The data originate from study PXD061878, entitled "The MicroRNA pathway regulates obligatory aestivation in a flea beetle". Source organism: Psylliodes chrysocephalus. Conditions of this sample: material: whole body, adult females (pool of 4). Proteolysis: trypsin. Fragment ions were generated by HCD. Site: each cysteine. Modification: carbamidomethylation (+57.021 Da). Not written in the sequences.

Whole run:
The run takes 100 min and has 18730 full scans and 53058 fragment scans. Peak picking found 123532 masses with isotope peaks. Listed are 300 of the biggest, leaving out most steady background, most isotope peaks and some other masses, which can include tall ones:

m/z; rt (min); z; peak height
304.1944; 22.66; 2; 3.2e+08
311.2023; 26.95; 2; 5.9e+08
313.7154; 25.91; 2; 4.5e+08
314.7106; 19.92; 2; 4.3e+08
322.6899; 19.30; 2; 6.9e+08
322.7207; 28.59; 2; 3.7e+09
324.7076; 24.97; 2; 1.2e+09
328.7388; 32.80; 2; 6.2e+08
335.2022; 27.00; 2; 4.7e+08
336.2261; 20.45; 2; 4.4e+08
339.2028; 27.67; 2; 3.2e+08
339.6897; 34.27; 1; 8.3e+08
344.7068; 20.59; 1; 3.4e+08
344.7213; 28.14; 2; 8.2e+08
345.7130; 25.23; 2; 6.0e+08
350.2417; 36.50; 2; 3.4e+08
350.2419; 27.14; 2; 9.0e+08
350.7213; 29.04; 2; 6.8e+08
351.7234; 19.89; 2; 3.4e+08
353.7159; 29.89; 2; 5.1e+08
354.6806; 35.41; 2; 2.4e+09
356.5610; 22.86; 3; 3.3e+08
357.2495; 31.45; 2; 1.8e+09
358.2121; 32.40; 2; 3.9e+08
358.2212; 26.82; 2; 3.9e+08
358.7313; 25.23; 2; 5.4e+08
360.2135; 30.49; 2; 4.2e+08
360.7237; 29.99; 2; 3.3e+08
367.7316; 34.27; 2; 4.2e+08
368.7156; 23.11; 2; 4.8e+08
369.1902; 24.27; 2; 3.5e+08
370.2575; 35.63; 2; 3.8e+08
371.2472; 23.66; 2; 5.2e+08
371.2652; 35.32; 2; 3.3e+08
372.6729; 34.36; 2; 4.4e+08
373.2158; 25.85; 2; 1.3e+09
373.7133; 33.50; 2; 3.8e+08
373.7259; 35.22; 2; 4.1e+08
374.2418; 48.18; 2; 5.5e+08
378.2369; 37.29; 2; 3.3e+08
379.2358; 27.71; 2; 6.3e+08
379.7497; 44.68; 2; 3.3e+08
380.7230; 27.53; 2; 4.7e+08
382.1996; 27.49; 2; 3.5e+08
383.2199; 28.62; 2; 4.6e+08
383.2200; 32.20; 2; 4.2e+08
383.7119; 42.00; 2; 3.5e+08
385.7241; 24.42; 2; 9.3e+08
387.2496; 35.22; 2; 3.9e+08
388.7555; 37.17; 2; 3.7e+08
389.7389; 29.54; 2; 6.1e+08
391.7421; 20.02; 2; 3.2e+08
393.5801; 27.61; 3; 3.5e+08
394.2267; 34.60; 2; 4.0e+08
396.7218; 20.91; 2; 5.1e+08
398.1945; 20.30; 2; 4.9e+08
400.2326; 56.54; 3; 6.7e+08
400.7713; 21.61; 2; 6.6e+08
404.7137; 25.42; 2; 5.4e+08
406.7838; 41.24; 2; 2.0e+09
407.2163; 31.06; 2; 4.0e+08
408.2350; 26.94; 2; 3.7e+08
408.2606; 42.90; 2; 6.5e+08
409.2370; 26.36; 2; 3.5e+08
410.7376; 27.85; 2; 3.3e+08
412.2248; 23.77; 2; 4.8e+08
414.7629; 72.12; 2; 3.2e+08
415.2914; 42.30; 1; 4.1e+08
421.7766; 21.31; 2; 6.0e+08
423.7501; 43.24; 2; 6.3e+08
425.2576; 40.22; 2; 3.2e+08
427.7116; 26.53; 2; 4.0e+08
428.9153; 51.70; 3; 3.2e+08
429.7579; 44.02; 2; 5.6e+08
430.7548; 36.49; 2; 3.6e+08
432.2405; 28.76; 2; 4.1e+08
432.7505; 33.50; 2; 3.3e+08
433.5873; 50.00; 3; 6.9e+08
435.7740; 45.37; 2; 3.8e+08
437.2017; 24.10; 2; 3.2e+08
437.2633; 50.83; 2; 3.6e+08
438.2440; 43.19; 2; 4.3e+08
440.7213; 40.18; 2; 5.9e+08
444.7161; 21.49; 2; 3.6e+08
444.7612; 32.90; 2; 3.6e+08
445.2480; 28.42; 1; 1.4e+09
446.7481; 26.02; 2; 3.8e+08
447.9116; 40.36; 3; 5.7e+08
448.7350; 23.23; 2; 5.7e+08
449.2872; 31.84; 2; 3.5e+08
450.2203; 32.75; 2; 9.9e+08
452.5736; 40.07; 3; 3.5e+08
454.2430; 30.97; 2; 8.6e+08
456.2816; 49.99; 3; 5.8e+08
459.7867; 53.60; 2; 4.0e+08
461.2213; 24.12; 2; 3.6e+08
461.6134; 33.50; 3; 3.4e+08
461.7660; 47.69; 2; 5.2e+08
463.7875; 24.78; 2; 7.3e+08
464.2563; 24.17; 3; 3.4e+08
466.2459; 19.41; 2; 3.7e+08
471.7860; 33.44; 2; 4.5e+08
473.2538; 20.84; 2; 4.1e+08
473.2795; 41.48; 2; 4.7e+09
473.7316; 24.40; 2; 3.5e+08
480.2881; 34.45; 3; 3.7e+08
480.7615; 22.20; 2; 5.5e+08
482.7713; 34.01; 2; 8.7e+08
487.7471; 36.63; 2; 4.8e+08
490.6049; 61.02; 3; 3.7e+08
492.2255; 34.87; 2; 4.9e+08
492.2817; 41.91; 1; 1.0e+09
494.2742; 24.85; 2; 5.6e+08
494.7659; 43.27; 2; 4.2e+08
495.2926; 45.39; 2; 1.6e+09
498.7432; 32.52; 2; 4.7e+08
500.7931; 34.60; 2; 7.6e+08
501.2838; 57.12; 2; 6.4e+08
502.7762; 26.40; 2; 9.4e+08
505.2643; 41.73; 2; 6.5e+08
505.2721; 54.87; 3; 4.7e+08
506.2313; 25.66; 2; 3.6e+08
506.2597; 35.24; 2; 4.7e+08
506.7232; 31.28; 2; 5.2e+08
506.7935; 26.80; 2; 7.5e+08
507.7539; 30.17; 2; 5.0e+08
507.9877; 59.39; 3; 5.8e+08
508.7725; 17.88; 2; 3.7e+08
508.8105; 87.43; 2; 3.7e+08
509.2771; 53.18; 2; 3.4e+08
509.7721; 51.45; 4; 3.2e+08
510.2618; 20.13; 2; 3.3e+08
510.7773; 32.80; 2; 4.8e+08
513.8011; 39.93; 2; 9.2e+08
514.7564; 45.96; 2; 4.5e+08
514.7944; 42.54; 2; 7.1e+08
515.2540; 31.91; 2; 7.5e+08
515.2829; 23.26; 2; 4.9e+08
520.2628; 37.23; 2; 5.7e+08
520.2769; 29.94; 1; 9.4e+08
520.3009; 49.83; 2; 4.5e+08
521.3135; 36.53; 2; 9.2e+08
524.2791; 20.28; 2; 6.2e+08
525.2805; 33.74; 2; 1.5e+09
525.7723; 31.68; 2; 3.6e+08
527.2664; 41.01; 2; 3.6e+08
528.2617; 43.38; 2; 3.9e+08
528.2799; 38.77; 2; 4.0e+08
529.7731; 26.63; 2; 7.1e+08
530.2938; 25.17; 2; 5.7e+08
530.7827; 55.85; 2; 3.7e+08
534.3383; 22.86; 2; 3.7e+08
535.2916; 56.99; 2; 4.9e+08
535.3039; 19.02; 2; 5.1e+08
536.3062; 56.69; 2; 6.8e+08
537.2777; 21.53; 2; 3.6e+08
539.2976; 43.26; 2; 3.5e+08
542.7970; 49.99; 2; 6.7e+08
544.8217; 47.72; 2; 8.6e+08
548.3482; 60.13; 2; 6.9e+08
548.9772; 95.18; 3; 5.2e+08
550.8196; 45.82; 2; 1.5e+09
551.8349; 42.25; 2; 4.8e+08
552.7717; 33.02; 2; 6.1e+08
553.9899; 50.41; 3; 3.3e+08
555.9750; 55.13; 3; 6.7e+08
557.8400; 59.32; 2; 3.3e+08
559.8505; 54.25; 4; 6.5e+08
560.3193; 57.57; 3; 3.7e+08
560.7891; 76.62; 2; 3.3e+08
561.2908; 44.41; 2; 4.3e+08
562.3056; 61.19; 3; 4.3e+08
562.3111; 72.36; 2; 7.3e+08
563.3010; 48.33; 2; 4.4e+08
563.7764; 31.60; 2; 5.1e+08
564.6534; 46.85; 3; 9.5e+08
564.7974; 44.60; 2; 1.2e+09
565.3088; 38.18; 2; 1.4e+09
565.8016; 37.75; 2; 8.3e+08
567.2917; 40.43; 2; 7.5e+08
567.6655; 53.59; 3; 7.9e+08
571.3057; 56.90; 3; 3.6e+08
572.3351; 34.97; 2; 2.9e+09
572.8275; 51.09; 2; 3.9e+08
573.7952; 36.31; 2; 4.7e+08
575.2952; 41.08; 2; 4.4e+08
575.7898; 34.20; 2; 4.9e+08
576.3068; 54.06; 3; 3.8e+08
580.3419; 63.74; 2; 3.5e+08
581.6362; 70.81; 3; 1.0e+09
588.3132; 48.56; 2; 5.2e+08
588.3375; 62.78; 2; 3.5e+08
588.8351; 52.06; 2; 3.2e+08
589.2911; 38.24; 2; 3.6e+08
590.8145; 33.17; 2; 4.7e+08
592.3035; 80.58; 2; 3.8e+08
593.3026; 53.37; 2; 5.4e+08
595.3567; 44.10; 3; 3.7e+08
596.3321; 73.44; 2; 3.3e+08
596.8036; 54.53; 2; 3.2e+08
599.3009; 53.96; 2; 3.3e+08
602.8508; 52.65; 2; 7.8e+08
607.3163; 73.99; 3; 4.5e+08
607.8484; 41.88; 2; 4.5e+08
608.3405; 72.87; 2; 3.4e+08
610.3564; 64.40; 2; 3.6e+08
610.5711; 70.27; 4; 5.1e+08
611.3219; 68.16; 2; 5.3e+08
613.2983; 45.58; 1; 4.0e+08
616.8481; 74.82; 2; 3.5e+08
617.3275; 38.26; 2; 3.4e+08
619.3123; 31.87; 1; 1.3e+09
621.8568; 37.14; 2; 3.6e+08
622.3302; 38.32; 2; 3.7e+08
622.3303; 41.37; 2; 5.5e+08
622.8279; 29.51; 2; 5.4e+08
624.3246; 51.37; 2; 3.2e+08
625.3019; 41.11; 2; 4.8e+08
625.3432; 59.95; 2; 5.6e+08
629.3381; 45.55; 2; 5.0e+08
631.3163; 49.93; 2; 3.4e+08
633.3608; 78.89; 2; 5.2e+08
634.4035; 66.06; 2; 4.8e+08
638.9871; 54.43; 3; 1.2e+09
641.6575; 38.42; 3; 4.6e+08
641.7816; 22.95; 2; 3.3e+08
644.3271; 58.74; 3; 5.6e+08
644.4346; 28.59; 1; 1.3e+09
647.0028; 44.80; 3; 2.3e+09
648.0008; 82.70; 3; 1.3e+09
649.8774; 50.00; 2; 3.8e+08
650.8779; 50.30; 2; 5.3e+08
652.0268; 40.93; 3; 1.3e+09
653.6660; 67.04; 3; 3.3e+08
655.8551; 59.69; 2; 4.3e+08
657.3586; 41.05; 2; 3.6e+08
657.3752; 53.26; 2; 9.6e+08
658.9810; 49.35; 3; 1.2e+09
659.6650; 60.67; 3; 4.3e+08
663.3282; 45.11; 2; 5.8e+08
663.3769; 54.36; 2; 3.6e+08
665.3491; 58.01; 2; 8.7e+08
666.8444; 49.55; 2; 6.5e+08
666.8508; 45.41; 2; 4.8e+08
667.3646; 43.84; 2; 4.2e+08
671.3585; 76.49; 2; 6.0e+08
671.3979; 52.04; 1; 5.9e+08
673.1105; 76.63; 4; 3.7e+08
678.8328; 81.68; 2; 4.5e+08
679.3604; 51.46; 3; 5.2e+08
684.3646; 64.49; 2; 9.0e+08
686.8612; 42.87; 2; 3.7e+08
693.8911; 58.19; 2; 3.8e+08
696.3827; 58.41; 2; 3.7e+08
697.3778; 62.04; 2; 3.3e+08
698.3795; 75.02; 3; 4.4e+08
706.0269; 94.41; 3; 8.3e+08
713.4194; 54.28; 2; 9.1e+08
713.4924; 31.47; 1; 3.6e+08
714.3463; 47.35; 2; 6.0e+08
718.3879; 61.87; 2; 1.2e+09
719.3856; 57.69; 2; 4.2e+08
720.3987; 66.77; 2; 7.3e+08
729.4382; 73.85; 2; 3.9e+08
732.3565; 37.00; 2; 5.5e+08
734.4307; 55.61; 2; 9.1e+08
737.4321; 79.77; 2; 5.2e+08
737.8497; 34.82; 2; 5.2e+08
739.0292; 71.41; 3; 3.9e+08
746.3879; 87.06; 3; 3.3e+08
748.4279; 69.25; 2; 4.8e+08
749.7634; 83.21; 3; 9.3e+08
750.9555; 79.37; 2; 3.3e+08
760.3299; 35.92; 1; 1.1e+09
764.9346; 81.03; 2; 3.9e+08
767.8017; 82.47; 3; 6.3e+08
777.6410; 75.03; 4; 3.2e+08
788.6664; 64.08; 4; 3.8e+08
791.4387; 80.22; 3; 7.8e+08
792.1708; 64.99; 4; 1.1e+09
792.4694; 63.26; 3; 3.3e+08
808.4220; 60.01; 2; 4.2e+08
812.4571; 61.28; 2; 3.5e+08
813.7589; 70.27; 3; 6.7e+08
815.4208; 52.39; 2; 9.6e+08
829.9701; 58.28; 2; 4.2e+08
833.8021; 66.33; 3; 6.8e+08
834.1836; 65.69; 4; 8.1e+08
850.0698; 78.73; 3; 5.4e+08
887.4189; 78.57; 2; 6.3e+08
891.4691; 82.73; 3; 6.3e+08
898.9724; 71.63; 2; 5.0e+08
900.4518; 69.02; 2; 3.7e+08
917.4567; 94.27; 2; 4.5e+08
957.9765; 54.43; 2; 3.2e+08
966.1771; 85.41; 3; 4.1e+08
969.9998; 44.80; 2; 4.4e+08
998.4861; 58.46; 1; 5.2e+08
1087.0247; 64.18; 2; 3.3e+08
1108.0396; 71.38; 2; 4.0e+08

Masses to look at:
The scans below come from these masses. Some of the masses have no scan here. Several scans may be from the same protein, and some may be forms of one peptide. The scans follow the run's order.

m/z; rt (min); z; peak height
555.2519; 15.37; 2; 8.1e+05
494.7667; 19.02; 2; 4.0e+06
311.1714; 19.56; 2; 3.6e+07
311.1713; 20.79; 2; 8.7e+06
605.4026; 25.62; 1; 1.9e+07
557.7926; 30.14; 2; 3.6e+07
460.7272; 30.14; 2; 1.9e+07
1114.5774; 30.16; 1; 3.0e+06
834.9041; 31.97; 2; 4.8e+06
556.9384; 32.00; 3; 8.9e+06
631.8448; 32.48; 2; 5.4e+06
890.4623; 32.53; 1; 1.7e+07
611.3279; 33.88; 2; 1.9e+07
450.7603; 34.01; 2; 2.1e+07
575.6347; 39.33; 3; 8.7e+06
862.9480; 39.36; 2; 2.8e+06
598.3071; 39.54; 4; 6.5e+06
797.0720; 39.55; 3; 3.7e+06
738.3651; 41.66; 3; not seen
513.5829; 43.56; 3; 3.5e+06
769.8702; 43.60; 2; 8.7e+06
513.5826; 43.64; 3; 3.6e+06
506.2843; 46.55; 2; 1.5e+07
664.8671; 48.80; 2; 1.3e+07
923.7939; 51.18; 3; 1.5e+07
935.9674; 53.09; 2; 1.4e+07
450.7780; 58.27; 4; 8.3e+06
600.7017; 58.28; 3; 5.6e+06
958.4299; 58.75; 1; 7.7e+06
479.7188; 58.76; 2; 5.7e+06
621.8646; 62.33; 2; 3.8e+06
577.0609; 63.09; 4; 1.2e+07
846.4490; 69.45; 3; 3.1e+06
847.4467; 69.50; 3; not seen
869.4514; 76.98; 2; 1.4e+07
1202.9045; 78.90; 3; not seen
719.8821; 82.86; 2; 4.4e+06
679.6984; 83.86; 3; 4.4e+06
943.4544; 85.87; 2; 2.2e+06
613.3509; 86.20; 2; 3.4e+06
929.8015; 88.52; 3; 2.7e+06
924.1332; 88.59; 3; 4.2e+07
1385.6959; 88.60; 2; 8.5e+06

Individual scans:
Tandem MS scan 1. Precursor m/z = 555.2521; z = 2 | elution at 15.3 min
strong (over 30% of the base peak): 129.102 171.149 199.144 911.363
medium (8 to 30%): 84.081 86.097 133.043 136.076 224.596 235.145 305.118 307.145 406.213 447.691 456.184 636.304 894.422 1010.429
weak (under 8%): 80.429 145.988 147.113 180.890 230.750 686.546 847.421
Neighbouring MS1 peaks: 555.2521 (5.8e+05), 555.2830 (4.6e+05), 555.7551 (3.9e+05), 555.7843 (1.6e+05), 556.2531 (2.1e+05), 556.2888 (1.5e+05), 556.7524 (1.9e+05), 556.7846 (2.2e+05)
Peak labels: 147.113 = y1 +K, 307.145 = y2 +C, 406.213 = y3 +V, 636.304 = y5 +TE, 911.363 = y7 +CD, 456.184 = y7 2+, 1010.429 = y8 +V, 199.144 = b2 +VV, 129.102 = y1-H2O, 171.149 = a2, 84.081 = immonium K-NH3, 133.043 = immonium C(cam)
Candidate: VVCDTEVCK
Confidence: very strong

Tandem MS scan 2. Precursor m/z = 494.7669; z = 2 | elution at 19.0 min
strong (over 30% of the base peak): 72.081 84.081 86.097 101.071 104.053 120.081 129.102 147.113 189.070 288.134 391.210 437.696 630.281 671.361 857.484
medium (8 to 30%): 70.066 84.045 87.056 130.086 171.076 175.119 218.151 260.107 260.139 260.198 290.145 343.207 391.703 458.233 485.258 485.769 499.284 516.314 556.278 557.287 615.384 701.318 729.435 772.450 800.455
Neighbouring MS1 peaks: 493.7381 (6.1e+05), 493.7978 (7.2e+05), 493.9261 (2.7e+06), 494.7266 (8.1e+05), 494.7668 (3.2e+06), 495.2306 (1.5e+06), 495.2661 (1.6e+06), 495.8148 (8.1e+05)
Peak labels: 147.113 = y1 +K, 260.198 = y2 +L, 516.314 = y4 +QQ, 615.384 = y5 +V, 857.484 = y8 +GAN, 189.070 = b2 +MG, 260.107 = b3 +A, 129.102 = y1-H2O, 130.086 = y1-NH3, 499.284 = y4-NH3, 72.081 = immonium V, 84.045 = immonium Q-NH3, 84.081 = immonium K-NH3, 86.097 = immonium L/I, 87.056 = immonium N, 101.071 = immonium Q, 104.053 = immonium M
Candidate: MGANVQQLK
Confidence: very strong

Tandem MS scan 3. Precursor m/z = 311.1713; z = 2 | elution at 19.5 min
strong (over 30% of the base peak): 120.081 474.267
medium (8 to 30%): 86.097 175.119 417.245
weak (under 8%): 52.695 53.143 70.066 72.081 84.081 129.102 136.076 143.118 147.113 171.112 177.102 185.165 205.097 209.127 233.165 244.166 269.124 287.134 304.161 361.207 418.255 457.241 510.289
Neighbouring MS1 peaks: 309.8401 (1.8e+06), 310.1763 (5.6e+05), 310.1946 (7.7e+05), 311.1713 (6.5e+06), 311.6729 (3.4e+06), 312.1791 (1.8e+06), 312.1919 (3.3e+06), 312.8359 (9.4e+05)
Peak labels: 147.113 = y1 +K, 417.245 = y5, 209.127 = y5 2+, 474.267 = y6 +G, 205.097 = b2 +FG, 129.102 = y1-H2O, 457.241 = y6-NH3, 177.102 = a2, 72.081 = immonium V, 84.081 = immonium K-NH3, 120.081 = immonium F
Candidate: FGGVGGK
Confidence: very weak

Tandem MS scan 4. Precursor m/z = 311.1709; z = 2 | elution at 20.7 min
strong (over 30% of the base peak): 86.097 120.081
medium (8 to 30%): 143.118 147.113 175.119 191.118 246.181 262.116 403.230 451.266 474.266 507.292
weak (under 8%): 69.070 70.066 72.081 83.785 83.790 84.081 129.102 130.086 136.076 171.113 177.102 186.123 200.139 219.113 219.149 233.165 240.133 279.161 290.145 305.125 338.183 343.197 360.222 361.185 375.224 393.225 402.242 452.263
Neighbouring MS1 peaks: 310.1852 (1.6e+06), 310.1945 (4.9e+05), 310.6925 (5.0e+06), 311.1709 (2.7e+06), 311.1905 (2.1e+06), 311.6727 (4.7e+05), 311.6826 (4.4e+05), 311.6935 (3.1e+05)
Peak labels: 147.113 = y1 +K, 360.222 = y4 +VGG, 474.266 = y6 +GG, 262.116 = b3 +FGG, 361.185 = b4 +V, 129.102 = y1-H2O, 130.086 = y1-NH3, 186.123 = y2-H2O, 343.197 = y4-NH3, 177.102 = a2, 72.081 = immonium V, 84.081 = immonium K-NH3, 120.081 = immonium F
Candidate: FGGVGGK
Confidence: weak

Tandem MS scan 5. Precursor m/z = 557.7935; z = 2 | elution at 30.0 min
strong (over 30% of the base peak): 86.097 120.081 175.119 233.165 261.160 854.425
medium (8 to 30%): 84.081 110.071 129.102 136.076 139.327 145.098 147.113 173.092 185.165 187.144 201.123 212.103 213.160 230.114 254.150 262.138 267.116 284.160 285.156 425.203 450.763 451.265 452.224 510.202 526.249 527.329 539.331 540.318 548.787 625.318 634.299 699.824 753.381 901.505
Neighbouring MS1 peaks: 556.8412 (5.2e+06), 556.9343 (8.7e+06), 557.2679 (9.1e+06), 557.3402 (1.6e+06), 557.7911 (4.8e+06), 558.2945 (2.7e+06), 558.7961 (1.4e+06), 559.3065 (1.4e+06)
Peak labels: 147.113 = y1 +K, 262.138 = y2 +D, 425.203 = y3 +Y, 526.249 = y4 +T, 625.318 = y5 +V, 753.381 = y6 +Q, 854.425 = y7 +T, 261.160 = b2 +FL, 129.102 = y1-H2O, 233.165 = a2, 548.787 = parent-H2O 2+, 201.123 = int VT, 212.103 = int TQ-H2O, 230.114 = int TQ, 84.081 = immonium K-NH3, 86.097 = immonium L/I, 120.081 = immonium F, 136.076 = immonium Y
Candidate: FLTQVTYDK
Confidence: very strong

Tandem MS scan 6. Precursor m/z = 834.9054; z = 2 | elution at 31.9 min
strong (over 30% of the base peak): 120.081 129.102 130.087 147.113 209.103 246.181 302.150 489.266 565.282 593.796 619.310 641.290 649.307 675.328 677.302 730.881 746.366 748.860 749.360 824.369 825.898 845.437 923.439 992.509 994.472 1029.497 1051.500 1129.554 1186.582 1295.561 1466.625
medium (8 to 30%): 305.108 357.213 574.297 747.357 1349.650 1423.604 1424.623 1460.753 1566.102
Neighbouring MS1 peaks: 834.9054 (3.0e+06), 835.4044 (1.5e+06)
Peak labels: 147.113 = y1 +K, 246.181 = y2 +V, 489.266 = y4 +DQ, 675.328 = y6 +GE, 746.366 = y7 +A, 845.437 = y8 +V, 992.509 = y9 +F, 1129.554 = y10 +H, 565.282 = y10 2+, 1186.582 = y11 +G, 593.796 = y11 2+, 1349.650 = y12 +Y, 748.860 = y13 2+ +F, 677.302 = b6, 824.369 = b7 +F, 923.439 = b8 +V, 994.472 = b9 +A, 1051.500 = b10 +G, 1295.561 = b12 +ED, 1423.604 = b13 +Q, 129.102 = y1-H2O, 130.087 = y1-NH3, 357.213 = y3-NH3, 302.150 = b3-H2O, 649.307 = a6, 825.898 = parent-H2O 2+, 120.081 = immonium F, 749.360 = y13 2+ iso1
Candidate: ATFYGHFVAGEDQVK
Confidence: very strong

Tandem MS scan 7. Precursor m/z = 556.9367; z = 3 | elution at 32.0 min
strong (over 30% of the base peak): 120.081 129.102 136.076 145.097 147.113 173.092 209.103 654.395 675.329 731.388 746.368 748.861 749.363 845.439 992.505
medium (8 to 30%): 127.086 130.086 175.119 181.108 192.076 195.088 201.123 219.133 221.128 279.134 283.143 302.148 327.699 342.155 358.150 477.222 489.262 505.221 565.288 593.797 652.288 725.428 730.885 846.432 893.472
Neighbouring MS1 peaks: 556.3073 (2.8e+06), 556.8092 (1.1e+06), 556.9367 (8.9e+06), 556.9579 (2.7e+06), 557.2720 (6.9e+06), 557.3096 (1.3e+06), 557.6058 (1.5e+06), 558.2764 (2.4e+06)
The same neutral mass as scan 6, in a different charge state and at about the same time. Recurring here: that scan's y4, y6, y7, y8, y9, y10 2+, y11 2+ and y13 2+.
Peak labels: 147.113 = y1 +K, 489.262 = y4 +DQV, 675.329 = y6 +GE, 746.368 = y7 +A, 845.439 = y8 +V, 992.505 = y9 +F, 565.288 = y10 2+ +H, 593.797 = y11 2+ +G, 748.861 = y13 2+ +FY, 173.092 = b2 +AT, 129.102 = y1-H2O, 130.086 = y1-NH3, 302.148 = b3-H2O, 145.097 = a2, 195.088 = int GH, 342.155 = int GHF, 358.150 = int YGH, 505.221 = int FYGH, 120.081 = immonium F, 136.076 = immonium Y, 749.363 = y13 2+ iso1
Candidate: ATFYGHFVAGEDQVK
Confidence: very strong

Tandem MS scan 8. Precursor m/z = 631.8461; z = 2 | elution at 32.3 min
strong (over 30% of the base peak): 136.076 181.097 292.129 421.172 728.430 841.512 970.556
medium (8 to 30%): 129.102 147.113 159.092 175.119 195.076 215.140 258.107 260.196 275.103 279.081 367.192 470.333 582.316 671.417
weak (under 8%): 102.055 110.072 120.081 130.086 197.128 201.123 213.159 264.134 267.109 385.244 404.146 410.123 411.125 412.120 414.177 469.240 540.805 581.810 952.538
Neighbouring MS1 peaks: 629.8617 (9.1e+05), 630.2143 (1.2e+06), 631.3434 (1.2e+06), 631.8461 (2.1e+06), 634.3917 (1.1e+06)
Peak labels: 147.113 = y1 +K, 260.196 = y2 +L, 470.333 = y4 +PI, 728.430 = y8, 841.512 = y9 +I, 970.556 = y10 +E, 292.129 = b2 +YQ, 421.172 = b3 +E, 129.102 = y1-H2O, 130.086 = y1-NH3, 952.538 = y10-H2O, 540.805 = y11-H2O 2+, 275.103 = b2-NH3, 404.146 = b3-NH3, 264.134 = a2, 258.107 = int QE, 102.055 = immonium E, 136.076 = immonium Y
Candidate: YQEIGGGSPILK as its M+1 isotope
Confidence: very strong

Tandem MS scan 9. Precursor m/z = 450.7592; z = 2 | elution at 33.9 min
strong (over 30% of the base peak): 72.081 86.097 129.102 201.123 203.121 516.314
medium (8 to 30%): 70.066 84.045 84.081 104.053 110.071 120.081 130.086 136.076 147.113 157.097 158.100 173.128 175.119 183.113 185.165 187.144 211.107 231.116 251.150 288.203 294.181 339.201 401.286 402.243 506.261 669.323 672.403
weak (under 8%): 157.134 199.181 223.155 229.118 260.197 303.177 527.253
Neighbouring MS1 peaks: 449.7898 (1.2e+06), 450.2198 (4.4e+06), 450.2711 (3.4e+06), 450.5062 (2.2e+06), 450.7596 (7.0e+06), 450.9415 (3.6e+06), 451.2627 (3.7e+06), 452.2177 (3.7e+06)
Peak labels: 175.119 = y1 +R, 288.203 = y2 +I, 401.286 = y3 +I, 516.314 = y4 +D, 672.403 = y6 +GV, 229.118 = b2 +EV, 211.107 = b2-H2O, 201.123 = a2, 72.081 = immonium V, 84.045 = immonium E-H2O, 86.097 = immonium L/I
Candidate: EVGVDIIR
Confidence: very strong

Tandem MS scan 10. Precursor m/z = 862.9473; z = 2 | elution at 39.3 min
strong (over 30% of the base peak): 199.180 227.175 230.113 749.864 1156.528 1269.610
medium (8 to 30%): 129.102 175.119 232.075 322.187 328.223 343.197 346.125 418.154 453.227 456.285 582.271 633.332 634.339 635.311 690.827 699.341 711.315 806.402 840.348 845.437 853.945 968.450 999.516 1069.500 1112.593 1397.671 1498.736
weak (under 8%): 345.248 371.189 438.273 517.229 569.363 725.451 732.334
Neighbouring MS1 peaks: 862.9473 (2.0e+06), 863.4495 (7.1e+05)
Peak labels: 175.119 = y1 +R, 322.187 = y2 +F, 453.227 = y3 +M, 582.271 = y4 +E, 711.315 = y5 +E, 840.348 = y6 +E, 968.450 = y7 +K, 1069.500 = y8 +T, 1156.528 = y9 +S, 1269.610 = y10 +L, 635.311 = y10 2+, 1397.671 = y11 +Q, 699.341 = y11 2+, 749.864 = y12 2+ +T, 806.402 = y13 2+ +I, 227.175 = b2 +LI, 328.223 = b3 +T, 456.285 = b4 +Q, 569.363 = b5 +L, 690.827 = y11-NH3 2+, 438.273 = b4-H2O, 199.180 = a2, 853.945 = parent-H2O 2+, 230.113 = int TQ, 343.197 = int ITQ
Candidate: LITQLSTKEEEMFR
Confidence: very strong

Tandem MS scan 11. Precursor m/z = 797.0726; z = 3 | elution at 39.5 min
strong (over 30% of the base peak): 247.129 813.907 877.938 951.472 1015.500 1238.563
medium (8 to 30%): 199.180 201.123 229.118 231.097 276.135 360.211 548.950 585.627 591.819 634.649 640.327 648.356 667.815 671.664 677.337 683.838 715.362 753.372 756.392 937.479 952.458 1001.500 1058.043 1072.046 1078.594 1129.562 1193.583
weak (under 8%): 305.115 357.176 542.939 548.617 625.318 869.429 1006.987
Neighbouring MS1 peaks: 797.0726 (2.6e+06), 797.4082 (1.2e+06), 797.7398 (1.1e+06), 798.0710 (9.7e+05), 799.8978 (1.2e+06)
Peak labels: 247.129 = y2 +DI, 360.211 = y3 +I, 591.819 = b10 2+, 648.356 = b11 2+ +I, 756.392 = b13 2+ +SE, 813.907 = b14 2+ +D, 877.938 = b15 2+ +Q, 951.472 = b16 2+ +F, 1015.500 = b17 2+ +Q, 1072.046 = b18 2+ +I, 1129.562 = b19 2+ +D, 229.118 = y2-H2O, 869.429 = b15-NH3 2+, 1006.987 = b17-NH3 2+, 201.123 = int IS, 231.097 = int ET, 276.135 = int QF, 357.176 = int QID, 640.327 = int PSKPET
Candidate: RRPSKPETTEISEDQFQIDI
Confidence: strong

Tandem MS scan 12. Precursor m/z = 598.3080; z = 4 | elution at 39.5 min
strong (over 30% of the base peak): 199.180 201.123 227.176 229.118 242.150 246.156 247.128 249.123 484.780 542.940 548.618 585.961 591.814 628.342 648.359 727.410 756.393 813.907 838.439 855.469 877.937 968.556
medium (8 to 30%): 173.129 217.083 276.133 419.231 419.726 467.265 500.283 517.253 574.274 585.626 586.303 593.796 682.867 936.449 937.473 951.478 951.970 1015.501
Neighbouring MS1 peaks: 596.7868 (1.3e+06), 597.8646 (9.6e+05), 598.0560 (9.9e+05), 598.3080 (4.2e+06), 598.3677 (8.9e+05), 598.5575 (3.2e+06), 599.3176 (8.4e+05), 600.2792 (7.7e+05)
Peak labels: 247.128 = y2 +DI, 591.814 = b10 2+, 648.359 = b11 2+ +I, 756.393 = b13 2+ +SE, 813.907 = b14 2+ +D, 542.940 = b14 3+, 877.937 = b15 2+ +Q, 585.626 = b15 3+, 951.478 = b16 2+ +F, 1015.501 = b17 2+ +Q, 229.118 = y2-H2O, 682.867 = b12-H2O 2+, 593.796 = parent-NH3 4+, 585.961 = b15 3+ iso1
Candidate: RRPSKPETTEISEDQFQIDI as its M+1 isotope
Confidence: strong

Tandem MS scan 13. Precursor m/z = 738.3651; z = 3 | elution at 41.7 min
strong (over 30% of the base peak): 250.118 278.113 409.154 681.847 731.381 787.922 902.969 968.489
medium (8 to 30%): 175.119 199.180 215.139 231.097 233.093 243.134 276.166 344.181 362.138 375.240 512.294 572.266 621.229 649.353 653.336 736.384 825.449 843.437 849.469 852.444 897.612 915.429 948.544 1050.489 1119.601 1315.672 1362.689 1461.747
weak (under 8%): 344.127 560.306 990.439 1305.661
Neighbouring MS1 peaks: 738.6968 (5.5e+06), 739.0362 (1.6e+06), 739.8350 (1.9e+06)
Peak labels: 175.119 = y1 +R, 276.166 = y2 +T, 512.294 = y4 +HV, 649.353 = y5 +H, 736.384 = y6 +S, 849.469 = y7 +L, 948.544 = y8 +V, 1119.601 = y10 +GN, 560.306 = y10 2+, 1305.661 = y12 +GE, 653.336 = y12 2+, 1362.689 = y13 +G, 681.847 = y13 2+, 1461.747 = y14 +V, 731.381 = y14 2+, 787.922 = y15 2+ +I, 852.444 = y16 2+ +E, 902.969 = y17 2+ +T, 968.489 = y18 2+ +M, 278.113 = b2 +NY, 409.154 = b3 +M, 843.437 = y16-H2O 2+, 621.229 = b5-H2O, 250.118 = a2, 215.139 = int EI-CO, 231.097 = int TE, 243.134 = int EI, 344.127 = int MTE-H2O, 344.181 = int TEI, 362.138 = int MTE
Candidate: NYMTEIVGGEGNVLSHHVTR
Confidence: very strong

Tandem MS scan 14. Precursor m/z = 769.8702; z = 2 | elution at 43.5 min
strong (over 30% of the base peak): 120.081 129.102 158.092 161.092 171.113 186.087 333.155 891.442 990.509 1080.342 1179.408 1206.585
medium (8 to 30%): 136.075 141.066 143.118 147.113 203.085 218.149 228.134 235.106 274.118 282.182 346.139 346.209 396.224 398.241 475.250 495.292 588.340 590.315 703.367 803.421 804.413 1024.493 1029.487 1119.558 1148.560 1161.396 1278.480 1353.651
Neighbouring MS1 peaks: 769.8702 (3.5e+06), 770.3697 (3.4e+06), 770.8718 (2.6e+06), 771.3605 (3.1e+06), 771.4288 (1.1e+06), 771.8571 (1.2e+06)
Peak labels: 147.113 = y1 +K, 218.149 = y2 +A, 346.209 = y3 +Q, 475.250 = y4 +E, 588.340 = y5 +L, 703.367 = y6 +D, 804.413 = y7 +T, 891.442 = y8 +S, 990.509 = y9 +V, 1119.558 = y10 +E, 1206.585 = y11 +S, 1353.651 = y12 +F, 186.087 = b2 +NA, 333.155 = b3 +F, 129.102 = y1-H2O, 158.092 = a2, 235.106 = int FS, 120.081 = immonium F
Candidate: NAFSEVSTDLEQAK
Confidence: very strong

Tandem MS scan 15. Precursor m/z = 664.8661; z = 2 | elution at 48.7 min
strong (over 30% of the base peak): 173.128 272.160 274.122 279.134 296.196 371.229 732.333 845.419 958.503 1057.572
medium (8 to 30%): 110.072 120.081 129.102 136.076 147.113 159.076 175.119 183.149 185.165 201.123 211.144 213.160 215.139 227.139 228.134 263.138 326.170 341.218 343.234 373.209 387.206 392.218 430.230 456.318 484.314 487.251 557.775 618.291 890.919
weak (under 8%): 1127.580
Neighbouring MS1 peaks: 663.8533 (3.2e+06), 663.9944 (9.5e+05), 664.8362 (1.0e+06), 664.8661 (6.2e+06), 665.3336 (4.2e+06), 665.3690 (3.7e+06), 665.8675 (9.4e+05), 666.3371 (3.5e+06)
Peak labels: 147.113 = y1 +K, 373.209 = y3 +PE, 430.230 = y4 +G, 487.251 = y5 +G, 618.291 = y6 +M, 732.333 = y7 +N, 845.419 = y8 +I, 958.503 = y9 +L, 1057.572 = y10 +V, 159.076 = b2 +TG, 272.160 = b3 +I, 371.229 = b4 +V, 484.314 = b5 +L, 129.102 = y1-H2O, 343.234 = a4, 456.318 = a5, 185.165 = int IV-CO, 213.160 = int IV, 228.134 = int IN, 341.218 = int LIN
Candidate: TGIVLINMGGPEK
Confidence: very strong

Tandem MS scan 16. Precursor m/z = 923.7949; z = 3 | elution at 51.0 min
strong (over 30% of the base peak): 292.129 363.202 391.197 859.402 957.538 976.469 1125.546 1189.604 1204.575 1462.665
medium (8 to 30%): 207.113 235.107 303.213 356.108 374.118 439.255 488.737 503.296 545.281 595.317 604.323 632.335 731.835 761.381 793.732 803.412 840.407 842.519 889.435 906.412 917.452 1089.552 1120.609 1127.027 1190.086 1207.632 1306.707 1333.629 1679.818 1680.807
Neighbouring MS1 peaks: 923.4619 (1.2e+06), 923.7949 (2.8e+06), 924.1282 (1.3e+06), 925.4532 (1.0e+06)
Peak labels: 303.213 = y2 +KR, 503.296 = y4 +AE, 632.335 = y5 +E, 761.381 = y6 +E, 889.435 = y7 +Q, 976.469 = y8 +S, 488.737 = y8 2+, 1089.552 = y9 +I, 545.281 = y9 2+, 1204.575 = y10 +D, 1333.629 = y11 +E, 1462.665 = y12 +E, 731.835 = y12 2+, 906.412 = y15 2+ +YSV, 1125.546 = y19 2+, 1189.604 = y20 2+ +K, 235.107 = b2 +SF, 292.129 = b3 +G, 391.197 = b4 +V, 842.519 = b8, 957.538 = b9 +D, 1120.609 = b10 +Y, 1207.632 = b11 +S, 604.323 = b11 2+, 1306.707 = b12 +V, 1679.818 = b15 +EED, 840.407 = b15 2+, 595.317 = b11-H2O 2+, 207.113 = a2, 363.202 = a4, 917.452 = parent-H2O 3+, 356.108 = int EED-H2O, 374.118 = int EED, 439.255 = int PILD, 1680.807 = b15 iso1
Candidate: SFGVKPILDYSVEEDISQEEAEKR as its M+1 isotope
Confidence: very strong

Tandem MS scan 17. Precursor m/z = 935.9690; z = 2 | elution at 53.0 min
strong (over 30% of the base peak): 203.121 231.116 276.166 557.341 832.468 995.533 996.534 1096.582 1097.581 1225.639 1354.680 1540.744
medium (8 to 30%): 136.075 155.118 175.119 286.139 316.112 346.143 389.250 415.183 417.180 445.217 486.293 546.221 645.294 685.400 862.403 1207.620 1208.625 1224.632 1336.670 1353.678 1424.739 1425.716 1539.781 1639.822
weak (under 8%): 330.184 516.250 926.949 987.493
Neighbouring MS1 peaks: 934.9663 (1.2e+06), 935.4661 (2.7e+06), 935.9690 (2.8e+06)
Peak labels: 175.119 = y1 +R, 276.166 = y2 +T, 389.250 = y3 +I, 557.341 = y5 +PA, 685.400 = y6 +Q, 832.468 = y7 +F, 995.533 = y8 +Y, 1096.582 = y9 +T, 1224.632 = y10 +Q, 1353.678 = y11 +E, 231.116 = b2 +VM, 330.184 = b3 +V, 445.217 = b4 +D, 516.250 = b5 +A, 645.294 = b6 +E, 1207.620 = y10-NH3, 1336.670 = y11-NH3, 203.121 = a2, 286.139 = int VDA, 316.112 = int DAE, 346.143 = int MVD, 415.183 = int VDAE, 417.180 = int MVDA, 136.075 = immonium Y, 996.534 = y8 iso1, 1097.581 = y9 iso1, 1208.625 = y10-NH3 iso1, 1225.639 = y10 iso1, 1354.680 = y11 iso1
Candidate: VMVDAEQTYFQPAITR as its M+2 isotope
Confidence: strong
Next best: VMVDAEQ[+0.9840]TYFQPAITR as its M+1 isotope [very weak]
Deamidation and a 13C precursor both add about 1 Da.

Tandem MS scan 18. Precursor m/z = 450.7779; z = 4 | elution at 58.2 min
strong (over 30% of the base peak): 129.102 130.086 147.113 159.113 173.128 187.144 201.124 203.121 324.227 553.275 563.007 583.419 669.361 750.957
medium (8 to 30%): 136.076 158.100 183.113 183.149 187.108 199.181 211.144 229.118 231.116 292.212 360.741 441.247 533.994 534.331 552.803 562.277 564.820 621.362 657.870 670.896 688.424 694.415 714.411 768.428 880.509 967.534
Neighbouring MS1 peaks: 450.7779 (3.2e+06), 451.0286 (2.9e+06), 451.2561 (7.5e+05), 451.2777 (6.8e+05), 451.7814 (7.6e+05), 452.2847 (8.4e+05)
Peak labels: 147.113 = y1 +K, 187.144 = y3 2+ +LI, 583.419 = y5 +PL, 292.212 = y5 2+, 360.741 = y6 2+ +H, 694.415 = y11 2+, 750.957 = y12 2+ +I, 533.994 = y13 3+ +V, 563.007 = y14 3+ +S, 201.124 = b2 +LS, 967.534 = b8, 657.870 = b11 2+ +IHP, 714.411 = b12 2+ +L, 129.102 = y1-H2O, 130.086 = y1-NH3, 183.113 = b2-H2O, 173.128 = a2, 159.113 = int SV-CO, 183.149 = int PI-CO, 187.108 = int SV, 211.144 = int PI, 229.118 = int ID, 324.227 = int PLL, 534.331 = y13 3+ iso1
Candidate: LSVIDRWPIHPLLIK
Confidence: very strong

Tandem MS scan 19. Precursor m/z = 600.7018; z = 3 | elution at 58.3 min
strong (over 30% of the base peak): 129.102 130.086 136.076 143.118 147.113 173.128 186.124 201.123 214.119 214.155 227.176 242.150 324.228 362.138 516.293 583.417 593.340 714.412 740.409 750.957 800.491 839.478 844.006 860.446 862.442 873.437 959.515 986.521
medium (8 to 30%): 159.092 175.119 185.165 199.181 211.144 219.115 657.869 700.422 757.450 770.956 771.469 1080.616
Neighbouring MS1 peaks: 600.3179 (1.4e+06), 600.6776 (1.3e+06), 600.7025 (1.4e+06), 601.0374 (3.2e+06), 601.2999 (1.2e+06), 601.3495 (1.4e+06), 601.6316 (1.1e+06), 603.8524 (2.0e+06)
The same neutral mass as scan 18, in a different charge state and at about the same time. Shared peaks include that scan's b2, b11 2+, b12 2+, y1, y5 and y12 2+.
Peak labels: 147.113 = y1 +K, 583.417 = y5, 750.957 = y12 2+, 800.491 = y13 2+ +V, 844.006 = y14 2+ +S, 201.123 = b2 +LS, 1080.616 = b9, 657.869 = b11 2+ +HP, 714.412 = b12 2+ +L, 770.956 = b13 2+ +L, 129.102 = y1-H2O, 130.086 = y1-NH3, 173.128 = a2, 324.228 = int PLL, 159.092 = immonium W
Candidate: LSVIDRWPIHPLLIK
Confidence: very strong

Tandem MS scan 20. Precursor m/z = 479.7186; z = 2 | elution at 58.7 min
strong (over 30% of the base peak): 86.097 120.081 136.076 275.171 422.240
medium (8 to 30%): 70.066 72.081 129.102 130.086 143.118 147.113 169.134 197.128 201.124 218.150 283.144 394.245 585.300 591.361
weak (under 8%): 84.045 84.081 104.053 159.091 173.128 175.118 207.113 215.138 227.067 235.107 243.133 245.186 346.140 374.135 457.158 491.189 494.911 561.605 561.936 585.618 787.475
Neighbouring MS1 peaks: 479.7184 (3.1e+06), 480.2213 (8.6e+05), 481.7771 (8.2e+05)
Peak labels: 147.113 = y1 +K, 218.150 = y2 +A, 275.171 = y3 +G, 422.240 = y4 +F, 585.300 = y5 +Y, 227.067 = b2 +[-17.0265]-QD, 374.135 = b3 +F, 129.102 = y1-H2O, 130.086 = y1-NH3, 201.124 = y2-NH3, 84.045 = a1, 346.140 = a3, 84.081 = immonium K-NH3, 120.081 = immonium F, 136.076 = immonium Y
Candidate: [-17.0265]-QDFYFGAK
Confidence: very strong

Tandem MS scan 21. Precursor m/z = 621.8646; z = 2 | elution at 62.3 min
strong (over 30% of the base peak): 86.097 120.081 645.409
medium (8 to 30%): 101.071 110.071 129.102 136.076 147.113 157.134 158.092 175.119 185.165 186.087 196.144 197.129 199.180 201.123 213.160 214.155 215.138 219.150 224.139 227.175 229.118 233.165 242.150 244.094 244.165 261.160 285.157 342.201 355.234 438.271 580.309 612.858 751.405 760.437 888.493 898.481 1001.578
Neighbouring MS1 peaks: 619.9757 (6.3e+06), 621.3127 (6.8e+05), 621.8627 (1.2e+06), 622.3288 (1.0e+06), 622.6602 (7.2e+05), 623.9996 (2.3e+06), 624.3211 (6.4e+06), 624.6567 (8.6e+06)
Peak labels: 175.119 = y1 +R, 645.409 = y5, 760.437 = y6 +D, 888.493 = y7 +Q, 1001.578 = y8 +L, 242.150 = b2 +QL, 355.234 = b3 +L, 158.092 = y1-NH3, 224.139 = b2-H2O, 580.309 = b5-H2O, 101.071 = a1, 214.155 = a2, 612.858 = parent-H2O 2+, 199.180 = int LL-CO, 227.175 = int LL, 233.165 = int FI-CO, 244.094 = int QD, 261.160 = int FI, 86.097 = immonium L/I, 120.081 = immonium F
Candidate: QLLQDPFILR
Confidence: very strong

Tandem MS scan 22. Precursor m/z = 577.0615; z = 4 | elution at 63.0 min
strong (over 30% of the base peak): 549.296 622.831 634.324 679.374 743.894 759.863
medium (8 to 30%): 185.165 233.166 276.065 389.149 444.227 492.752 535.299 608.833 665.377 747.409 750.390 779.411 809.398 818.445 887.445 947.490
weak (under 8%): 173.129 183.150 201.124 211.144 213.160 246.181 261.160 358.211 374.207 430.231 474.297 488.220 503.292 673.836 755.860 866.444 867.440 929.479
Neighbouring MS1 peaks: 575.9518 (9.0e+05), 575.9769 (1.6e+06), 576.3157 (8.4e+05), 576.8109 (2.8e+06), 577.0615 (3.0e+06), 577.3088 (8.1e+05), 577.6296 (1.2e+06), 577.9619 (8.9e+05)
Peak labels: 246.181 = y2 +VK, 474.297 = y4 +DI, 634.324 = y5 +C, 747.409 = y6 +L, 374.207 = y6 2+, 818.445 = y7 +A, 947.490 = y8 +E, 261.160 = b5 2+, 750.390 = b7 +ND, 887.445 = b8 +H, 444.227 = b8 2+, 492.752 = b9 2+ +P, 549.296 = b10 2+ +L, 622.831 = b11 2+ +F, 679.374 = b12 2+ +I, 743.894 = b13 2+ +E, 779.411 = b14 2+ +A, 929.479 = y8-H2O, 183.150 = int PL-CO, 185.165 = int IV-CO, 211.144 = int PL, 213.160 = int IV, 276.065 = int CD, 358.211 = int PLF, 389.149 = int LCD, 488.220 = int CDIV
Candidate: RVPAPNDHPLFIEALCDIVK as its M+1 isotope
Confidence: very strong

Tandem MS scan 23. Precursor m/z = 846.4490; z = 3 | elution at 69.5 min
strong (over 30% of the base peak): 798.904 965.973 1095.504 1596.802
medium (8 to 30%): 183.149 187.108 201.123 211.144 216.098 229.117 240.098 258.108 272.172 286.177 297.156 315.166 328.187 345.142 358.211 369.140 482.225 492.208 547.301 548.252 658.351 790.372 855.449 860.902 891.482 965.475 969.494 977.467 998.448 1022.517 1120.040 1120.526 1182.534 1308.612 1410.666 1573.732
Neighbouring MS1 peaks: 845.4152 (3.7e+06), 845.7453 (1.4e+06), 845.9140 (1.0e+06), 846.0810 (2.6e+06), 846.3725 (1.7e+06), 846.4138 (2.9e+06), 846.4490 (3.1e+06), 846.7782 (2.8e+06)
Peak labels: 658.351 = y6, 1596.802 = y14, 798.904 = y14 2+, 855.449 = y15 2+ +I, 969.494 = y17 2+ +DL, 187.108 = b2 +SV, 286.177 = b3 +V, 297.156 = int VNT-H2O, 315.166 = int VNT, 328.187 = int VDL
Candidate: SVVNTVDLIPNGEWEILSHSTVK
Confidence: strong

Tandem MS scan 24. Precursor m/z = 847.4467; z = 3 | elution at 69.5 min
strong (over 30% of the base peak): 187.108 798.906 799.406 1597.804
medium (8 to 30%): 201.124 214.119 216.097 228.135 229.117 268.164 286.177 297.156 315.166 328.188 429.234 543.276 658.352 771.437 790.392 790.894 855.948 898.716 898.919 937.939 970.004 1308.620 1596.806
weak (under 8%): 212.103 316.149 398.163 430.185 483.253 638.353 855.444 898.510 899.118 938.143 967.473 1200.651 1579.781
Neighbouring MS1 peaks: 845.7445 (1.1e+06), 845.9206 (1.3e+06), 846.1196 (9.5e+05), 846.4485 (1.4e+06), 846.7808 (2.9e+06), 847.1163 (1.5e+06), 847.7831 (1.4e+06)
Peak labels: 658.352 = y6, 771.437 = y7 +L, 1597.804 = y14, 799.406 = y14 2+, 855.948 = y15 2+ +I, 970.004 = y17 2+ +DL, 187.108 = b2 +SV, 286.177 = b3 +V, 1579.781 = y14-H2O, 790.392 = y14-H2O 2+, 790.894 = y14-NH3 2+, 268.164 = b3-H2O, 483.253 = b5-H2O, 201.124 = int TV, 214.119 = int VN, 216.097 = int NT, 229.117 = int DL, 297.156 = int VNT-H2O, 315.166 = int VNT, 328.188 = int VDL, 429.234 = int TVDL
Candidate: SVVNTVDLIPN[+0.9840]GEWEILSHSTVK as its M+2 isotope
Confidence: weak
Next best: SVVNTVDLIPNGEWEILSHSTVK as its M+3 isotope [very weak]
Deamidation and a 13C precursor both add about 1 Da.

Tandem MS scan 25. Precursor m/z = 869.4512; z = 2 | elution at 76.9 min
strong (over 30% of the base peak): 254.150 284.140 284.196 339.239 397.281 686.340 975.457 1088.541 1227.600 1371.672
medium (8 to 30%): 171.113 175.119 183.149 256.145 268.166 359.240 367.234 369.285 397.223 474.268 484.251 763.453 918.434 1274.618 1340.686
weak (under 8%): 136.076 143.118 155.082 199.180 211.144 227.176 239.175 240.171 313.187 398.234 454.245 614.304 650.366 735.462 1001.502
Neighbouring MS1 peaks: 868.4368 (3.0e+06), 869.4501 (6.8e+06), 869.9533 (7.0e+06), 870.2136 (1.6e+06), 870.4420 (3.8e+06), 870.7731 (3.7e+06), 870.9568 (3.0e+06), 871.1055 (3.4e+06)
Peak labels: 175.119 = y1 +R, 359.240 = y3 +AI, 474.268 = y4 +D, 918.434 = y8, 975.457 = y9 +G, 1088.541 = y10 +L, 1274.618 = y11 +W, 1371.672 = y12 +P, 686.340 = y12 2+, 254.150 = b3 +VGP, 367.234 = b4 +L, 650.366 = b6 +PW, 763.453 = b7 +L, 339.239 = a4, 143.118 = int LG-CO, 155.082 = int GP, 171.113 = int LG, 183.149 = int PL-CO, 211.144 = int PL, 256.145 = int PW-CO, 268.166 = int GPL, 284.140 = int PW, 397.223 = int LPW, 454.245 = int PWLG
Candidate: VGPLPWLGPMTDDAIR
Confidence: very strong

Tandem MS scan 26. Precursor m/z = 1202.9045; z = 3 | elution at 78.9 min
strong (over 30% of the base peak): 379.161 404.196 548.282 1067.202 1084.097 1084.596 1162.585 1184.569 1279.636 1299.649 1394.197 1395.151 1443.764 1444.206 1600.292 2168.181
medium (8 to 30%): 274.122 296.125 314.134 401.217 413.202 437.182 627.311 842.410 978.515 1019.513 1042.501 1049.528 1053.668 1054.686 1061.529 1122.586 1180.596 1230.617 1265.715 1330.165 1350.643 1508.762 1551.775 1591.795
Peak labels: 548.282 = y4, 1122.586 = y9, 1279.636 = y21 2+, 1330.165 = y22 2+ +T, 1394.197 = y24 2+ +GA, 1551.775 = y27 2+ +SEV, 1600.292 = y28 2+ +P, 1591.795 = y28-NH3 2+, 296.125 = int PSE-H2O, 314.134 = int PSE, 413.202 = int PSEV
Candidate: GDAYPSEVGATVNQVMHELNFSHAYQLVWQSK as its M+1 isotope
Confidence: weak

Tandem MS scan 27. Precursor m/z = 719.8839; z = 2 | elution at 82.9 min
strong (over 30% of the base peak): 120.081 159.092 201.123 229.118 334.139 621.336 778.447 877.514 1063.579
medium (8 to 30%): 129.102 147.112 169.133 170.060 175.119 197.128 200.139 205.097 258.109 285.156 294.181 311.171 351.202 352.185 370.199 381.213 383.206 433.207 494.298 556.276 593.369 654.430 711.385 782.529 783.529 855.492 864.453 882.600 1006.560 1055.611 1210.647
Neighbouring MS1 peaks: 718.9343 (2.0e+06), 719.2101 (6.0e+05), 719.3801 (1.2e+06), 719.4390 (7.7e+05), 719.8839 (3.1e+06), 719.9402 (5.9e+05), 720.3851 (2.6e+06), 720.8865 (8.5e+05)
Peak labels: 147.112 = y1 +K, 294.181 = y2 +F, 381.213 = y3 +S, 494.298 = y4 +L, 593.369 = y5 +V, 778.447 = y7 +GQ, 877.514 = y8 +V, 1006.560 = y9 +E, 1063.579 = y10 +G, 1210.647 = y11 +F, 229.118 = b2 +DI, 433.207 = b4 +FG, 129.102 = y1-H2O, 201.123 = a2, 205.097 = int FG, 285.156 = int VGQ, 334.139 = int FGE, 120.081 = immonium F
Candidate: DIFGEVGQVLSFK
Confidence: very strong

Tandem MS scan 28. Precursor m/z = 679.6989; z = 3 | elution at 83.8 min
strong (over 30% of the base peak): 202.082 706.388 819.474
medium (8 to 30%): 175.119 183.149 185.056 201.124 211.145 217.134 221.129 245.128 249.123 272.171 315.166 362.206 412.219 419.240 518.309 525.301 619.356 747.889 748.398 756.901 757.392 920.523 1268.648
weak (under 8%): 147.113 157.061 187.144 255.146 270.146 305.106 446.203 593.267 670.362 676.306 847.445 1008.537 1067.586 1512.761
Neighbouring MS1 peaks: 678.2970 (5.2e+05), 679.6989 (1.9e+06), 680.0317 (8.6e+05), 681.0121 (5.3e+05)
Peak labels: 175.119 = y1 +R, 272.171 = y2 +P, 419.240 = y3 +F, 518.309 = y4 +V, 619.356 = y5 +T, 706.388 = y6 +S, 819.474 = y7 +L, 920.523 = y8 +T, 1067.586 = y9 +F, 756.901 = y13 2+, 202.082 = b2 +SN, 315.166 = b3 +L, 412.219 = b4 +P, 525.301 = b5 +L, 255.146 = y2-NH3, 747.889 = y13-H2O 2+, 185.056 = b2-NH3, 183.149 = int LP-CO, 201.124 = int LS, 211.145 = int LP, 217.134 = int PF-CO, 221.129 = int FT-CO, 245.128 = int PF, 249.123 = int FT, 362.206 = int FTL, 446.203 = int PFSN
Candidate: SNLPLPFSNFTLSTVFPR
Confidence: very strong

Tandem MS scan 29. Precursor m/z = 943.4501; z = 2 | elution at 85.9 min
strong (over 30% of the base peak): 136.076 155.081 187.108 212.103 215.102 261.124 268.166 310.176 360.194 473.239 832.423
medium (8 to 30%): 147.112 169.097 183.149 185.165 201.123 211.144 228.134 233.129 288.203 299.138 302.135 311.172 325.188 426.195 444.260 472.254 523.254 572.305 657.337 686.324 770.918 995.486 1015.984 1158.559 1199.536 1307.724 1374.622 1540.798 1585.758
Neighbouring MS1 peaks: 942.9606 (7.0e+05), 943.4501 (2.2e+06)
Peak labels: none made
Candidate: no peptide assigned

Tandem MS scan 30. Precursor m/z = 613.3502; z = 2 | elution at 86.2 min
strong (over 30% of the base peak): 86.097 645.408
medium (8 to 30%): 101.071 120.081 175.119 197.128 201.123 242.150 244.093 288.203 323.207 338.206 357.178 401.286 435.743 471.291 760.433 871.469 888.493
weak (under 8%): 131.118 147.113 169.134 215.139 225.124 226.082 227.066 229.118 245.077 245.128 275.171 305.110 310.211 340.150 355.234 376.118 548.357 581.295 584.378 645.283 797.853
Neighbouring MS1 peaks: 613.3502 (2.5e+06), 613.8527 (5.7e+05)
Compared with scan 21, the neutral mass is about 17.03 Da lighter. The peaks in common include that scan's y1, y5, y6 and y7. Shifted by that mass: that scan's b2 to 225.124, b3 to 338.206.
Peak labels: 175.119 = y1 +R, 288.203 = y2 +L, 401.286 = y3 +I, 548.357 = y4 +F, 645.408 = y5 +P, 323.207 = y5 2+, 760.433 = y6 +D, 888.493 = y7 +Q, 225.124 = b2 +[-17.0265]-QL, 338.206 = b3 +L, 581.295 = b5 +QD, 871.469 = y7-NH3, 435.743 = y7-H2O 2+, 197.128 = a2, 310.211 = a3, 242.150 = int LQ, 244.093 = int QD, 245.128 = int PF, 355.234 = int LLQ, 357.178 = int LQD, 86.097 = immonium L/I, 101.071 = immonium Q, 120.081 = immonium F
Candidate: [-17.0265]-QLLQDPFILR
Confidence: very strong

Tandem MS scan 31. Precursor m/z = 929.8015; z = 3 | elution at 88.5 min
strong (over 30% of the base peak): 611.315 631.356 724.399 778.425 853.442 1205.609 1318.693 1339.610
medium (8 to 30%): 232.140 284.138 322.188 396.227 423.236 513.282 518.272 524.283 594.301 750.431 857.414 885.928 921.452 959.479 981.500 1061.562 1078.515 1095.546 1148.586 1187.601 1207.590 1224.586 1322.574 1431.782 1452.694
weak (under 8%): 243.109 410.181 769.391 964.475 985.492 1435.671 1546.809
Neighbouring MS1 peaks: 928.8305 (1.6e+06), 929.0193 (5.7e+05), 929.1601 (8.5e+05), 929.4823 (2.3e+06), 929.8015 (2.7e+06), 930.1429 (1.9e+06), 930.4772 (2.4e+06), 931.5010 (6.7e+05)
Peak labels: 322.188 = y2 +FR, 423.236 = y3 +T, 524.283 = y4 +T, 611.315 = y5 +S, 724.399 = y6 +L, 853.442 = y7 +E, 981.500 = y8 +Q, 1095.546 = y9 +N, 1224.586 = y10 +E, 1339.610 = y11 +D, 1452.694 = y12 +I, 964.475 = y8-NH3, 1078.515 = y9-NH3, 1435.671 = y12-NH3, 518.272 = b5-NH3, 631.356 = b6-NH3, 778.425 = b7-NH3, 1061.562 = b9-NH3, 1148.586 = b10-NH3, 1205.609 = b11-NH3, 1318.693 = b12-NH3, 1431.782 = b13-NH3, 1546.809 = b14-NH3, 959.479 = b17-NH3 2+, 243.109 = int NQ, 284.138 = int PW
Candidate: QGVLHLFPWSGIIDENQELSTTFR
Confidence: strong

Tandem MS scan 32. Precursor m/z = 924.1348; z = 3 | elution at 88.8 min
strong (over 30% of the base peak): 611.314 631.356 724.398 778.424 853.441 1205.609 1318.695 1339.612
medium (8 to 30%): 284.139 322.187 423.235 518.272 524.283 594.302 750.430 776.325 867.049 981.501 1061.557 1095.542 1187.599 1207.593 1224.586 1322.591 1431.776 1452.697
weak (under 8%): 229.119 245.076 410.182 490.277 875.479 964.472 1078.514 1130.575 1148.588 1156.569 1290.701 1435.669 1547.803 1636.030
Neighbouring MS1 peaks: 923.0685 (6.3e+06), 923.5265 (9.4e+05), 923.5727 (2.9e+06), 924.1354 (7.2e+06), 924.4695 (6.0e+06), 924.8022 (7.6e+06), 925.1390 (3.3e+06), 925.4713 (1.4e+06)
Compared with scan 31, the neutral mass is about 17.00 Da lighter. The peaks in common include that scan's y5, y6, y7, y8, y9, y10, y11 and y12.
Peak labels: 322.187 = y2 +FR, 423.235 = y3 +T, 524.283 = y4 +T, 611.314 = y5 +S, 724.398 = y6 +L, 853.441 = y7 +E, 981.501 = y8 +Q, 1095.542 = y9 +N, 1224.586 = y10 +E, 1339.612 = y11 +D, 1452.697 = y12 +I, 518.272 = b5, 631.356 = b6 +L, 778.424 = b7 +F, 875.479 = b8 +P, 1061.557 = b9 +W, 1148.588 = b10 +S, 1205.609 = b11 +G, 1318.695 = b12 +I, 1431.776 = b13 +I, 964.472 = y8-NH3, 1078.514 = y9-NH3, 1322.591 = y11-NH3, 1435.669 = y12-NH3, 1130.575 = b10-H2O, 1187.599 = b11-H2O, 594.302 = b11-H2O 2+, 490.277 = a5, 750.430 = a7, 1290.701 = a12, 229.119 = int ID, 245.076 = int DE, 284.139 = int PW
Candidate: [-17.0265]-QGVLHLFPWSGIIDENQELSTTFR
Confidence: very strong

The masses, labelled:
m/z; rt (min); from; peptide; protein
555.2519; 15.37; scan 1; VVCDTEVCK; UBX domain-containing protein 4 (A0A9P0GF24)
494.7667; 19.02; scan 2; MGANVQQLK; UBX domain-containing protein 4 (A0A9P0GF24)
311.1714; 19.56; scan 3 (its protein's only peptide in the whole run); FGGVGGK (only a guess); GTP-binding protein 10 (A0A9P0CJG3), if the peptide is right (rests on one peptide)
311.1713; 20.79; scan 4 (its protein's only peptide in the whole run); FGGVGGK (uncertain); GTP-binding protein 10 (A0A9P0CJG3), if the peptide is right (rests on one peptide)
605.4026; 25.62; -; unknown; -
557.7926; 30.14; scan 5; FLTQVTYDK; Proline dehydrogenase (A0A9P0D8L2)
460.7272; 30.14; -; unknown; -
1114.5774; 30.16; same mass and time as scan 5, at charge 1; FLTQVTYDK; Proline dehydrogenase (A0A9P0D8L2)
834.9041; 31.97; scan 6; ATFYGHFVAGEDQVK; Proline dehydrogenase (A0A9P0D8L2)
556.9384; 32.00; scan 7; ATFYGHFVAGEDQVK; Proline dehydrogenase (A0A9P0D8L2)
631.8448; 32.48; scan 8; YQEIGGGSPILK as its M+1 isotope; Ferrochelatase (A0A9P0G699)
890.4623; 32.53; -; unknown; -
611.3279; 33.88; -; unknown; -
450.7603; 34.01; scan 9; EVGVDIIR; Ferrochelatase (A0A9P0G699)
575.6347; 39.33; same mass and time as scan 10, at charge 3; LITQLSTKEEEMFR; Proline dehydrogenase (A0A9P0D8L2)
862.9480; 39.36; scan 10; LITQLSTKEEEMFR; Proline dehydrogenase (A0A9P0D8L2)
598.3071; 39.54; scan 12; RRPSKPETTEISEDQFQIDI as its M+1 isotope; Eukaryotic translation initiation factor 4E binding protein (A0A9P0GBY1)
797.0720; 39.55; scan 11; RRPSKPETTEISEDQFQIDI; Eukaryotic translation initiation factor 4E binding protein (A0A9P0GBY1)
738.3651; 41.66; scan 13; NYMTEIVGGEGNVLSHHVTR; Proline dehydrogenase (A0A9P0D8L2)
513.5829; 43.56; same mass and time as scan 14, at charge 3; NAFSEVSTDLEQAK; Proline dehydrogenase (A0A9P0D8L2)
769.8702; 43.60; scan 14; NAFSEVSTDLEQAK; Proline dehydrogenase (A0A9P0D8L2)
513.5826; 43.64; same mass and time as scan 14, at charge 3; NAFSEVSTDLEQAK; Proline dehydrogenase (A0A9P0D8L2)
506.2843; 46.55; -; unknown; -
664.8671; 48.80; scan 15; TGIVLINMGGPEK; Ferrochelatase (A0A9P0G699)
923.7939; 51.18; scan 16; SFGVKPILDYSVEEDISQEEAEKR as its M+1 isotope; Proline dehydrogenase (A0A9P0D8L2)
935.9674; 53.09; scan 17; VMVDAEQTYFQPAITR as its M+2 isotope; Proline dehydrogenase (A0A9P0D8L2)
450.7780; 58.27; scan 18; LSVIDRWPIHPLLIK; Ferrochelatase (A0A9P0G699)
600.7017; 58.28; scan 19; LSVIDRWPIHPLLIK; Ferrochelatase (A0A9P0G699)
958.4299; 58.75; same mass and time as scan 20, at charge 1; [-17.0265]-QDFYFGAK; Proline dehydrogenase (A0A9P0D8L2)
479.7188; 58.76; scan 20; [-17.0265]-QDFYFGAK; Proline dehydrogenase (A0A9P0D8L2)
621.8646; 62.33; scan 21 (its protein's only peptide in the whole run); QLLQDPFILR; mitogen-activated protein kinase kinase (A0A9P0CZN9) (rests on one peptide)
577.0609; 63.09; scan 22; RVPAPNDHPLFIEALCDIVK as its M+1 isotope; Ferrochelatase (A0A9P0G699)
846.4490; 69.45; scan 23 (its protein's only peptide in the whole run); SVVNTVDLIPNGEWEILSHSTVK; Neurotransmitter-gated ion-channel ligand-binding domain-containing protein (A0A9P0CB00) (rests on one peptide)
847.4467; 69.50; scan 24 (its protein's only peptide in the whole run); SVVNTVDLIPN[+0.9840]GEWEILSHSTVK as its M+2 isotope (uncertain); Neurotransmitter-gated ion-channel ligand-binding domain-containing protein (A0A9P0CB00) (rests on one peptide)
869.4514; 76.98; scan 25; VGPLPWLGPMTDDAIR; Ferrochelatase (A0A9P0G699)
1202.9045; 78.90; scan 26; GDAYPSEVGATVNQVMHELNFSHAYQLVWQSK as its M+1 isotope (uncertain); Ferrochelatase (A0A9P0G699), if the peptide is right
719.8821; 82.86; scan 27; DIFGEVGQVLSFK; RRM domain-containing protein (A0A9P0D320)
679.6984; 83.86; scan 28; SNLPLPFSNFTLSTVFPR; UBX domain-containing protein 4 (A0A9P0GF24)
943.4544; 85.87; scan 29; unknown; -
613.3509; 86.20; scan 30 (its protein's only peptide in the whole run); [-17.0265]-QLLQDPFILR; mitogen-activated protein kinase kinase (A0A9P0CZN9) (rests on one peptide)
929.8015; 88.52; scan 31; QGVLHLFPWSGIIDENQELSTTFR; Proline dehydrogenase (A0A9P0D8L2)
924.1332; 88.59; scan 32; [-17.0265]-QGVLHLFPWSGIIDENQELSTTFR; Proline dehydrogenase (A0A9P0D8L2)
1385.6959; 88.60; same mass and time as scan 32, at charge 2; [-17.0265]-QGVLHLFPWSGIIDENQELSTTFR; Proline dehydrogenase (A0A9P0D8L2)

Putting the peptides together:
- Scans 1, 2 and 28: 3 peptides of UBX domain-containing protein 4 (PSYICH_LOCUS11067, A0A9P0GF24). These scans cover residues 146-154, 262-270 and 374-391 of its 523 residues.
- Scans 5, 6, 7, 10, 13, 14, 16, 17, 20, 31 and 32: 9 peptides of Proline dehydrogenase (PSYICH_LOCUS14308, A0A9P0D8L2). These scans cover residues 124-138, 148-171, 275-294, 313-345, 357-370, 390-405, 431-444 and 446-453 of its 625 residues.
- Scans 8, 9, 15, 18, 19, 22 and 25: 6 peptides of Ferrochelatase (PSYICH_LOCUS4228, A0A9P0G699). These scans cover residues 39-51, 94-105, 192-206, 276-291 and 330-357 of its 395 residues. Scan 26 may belong here too.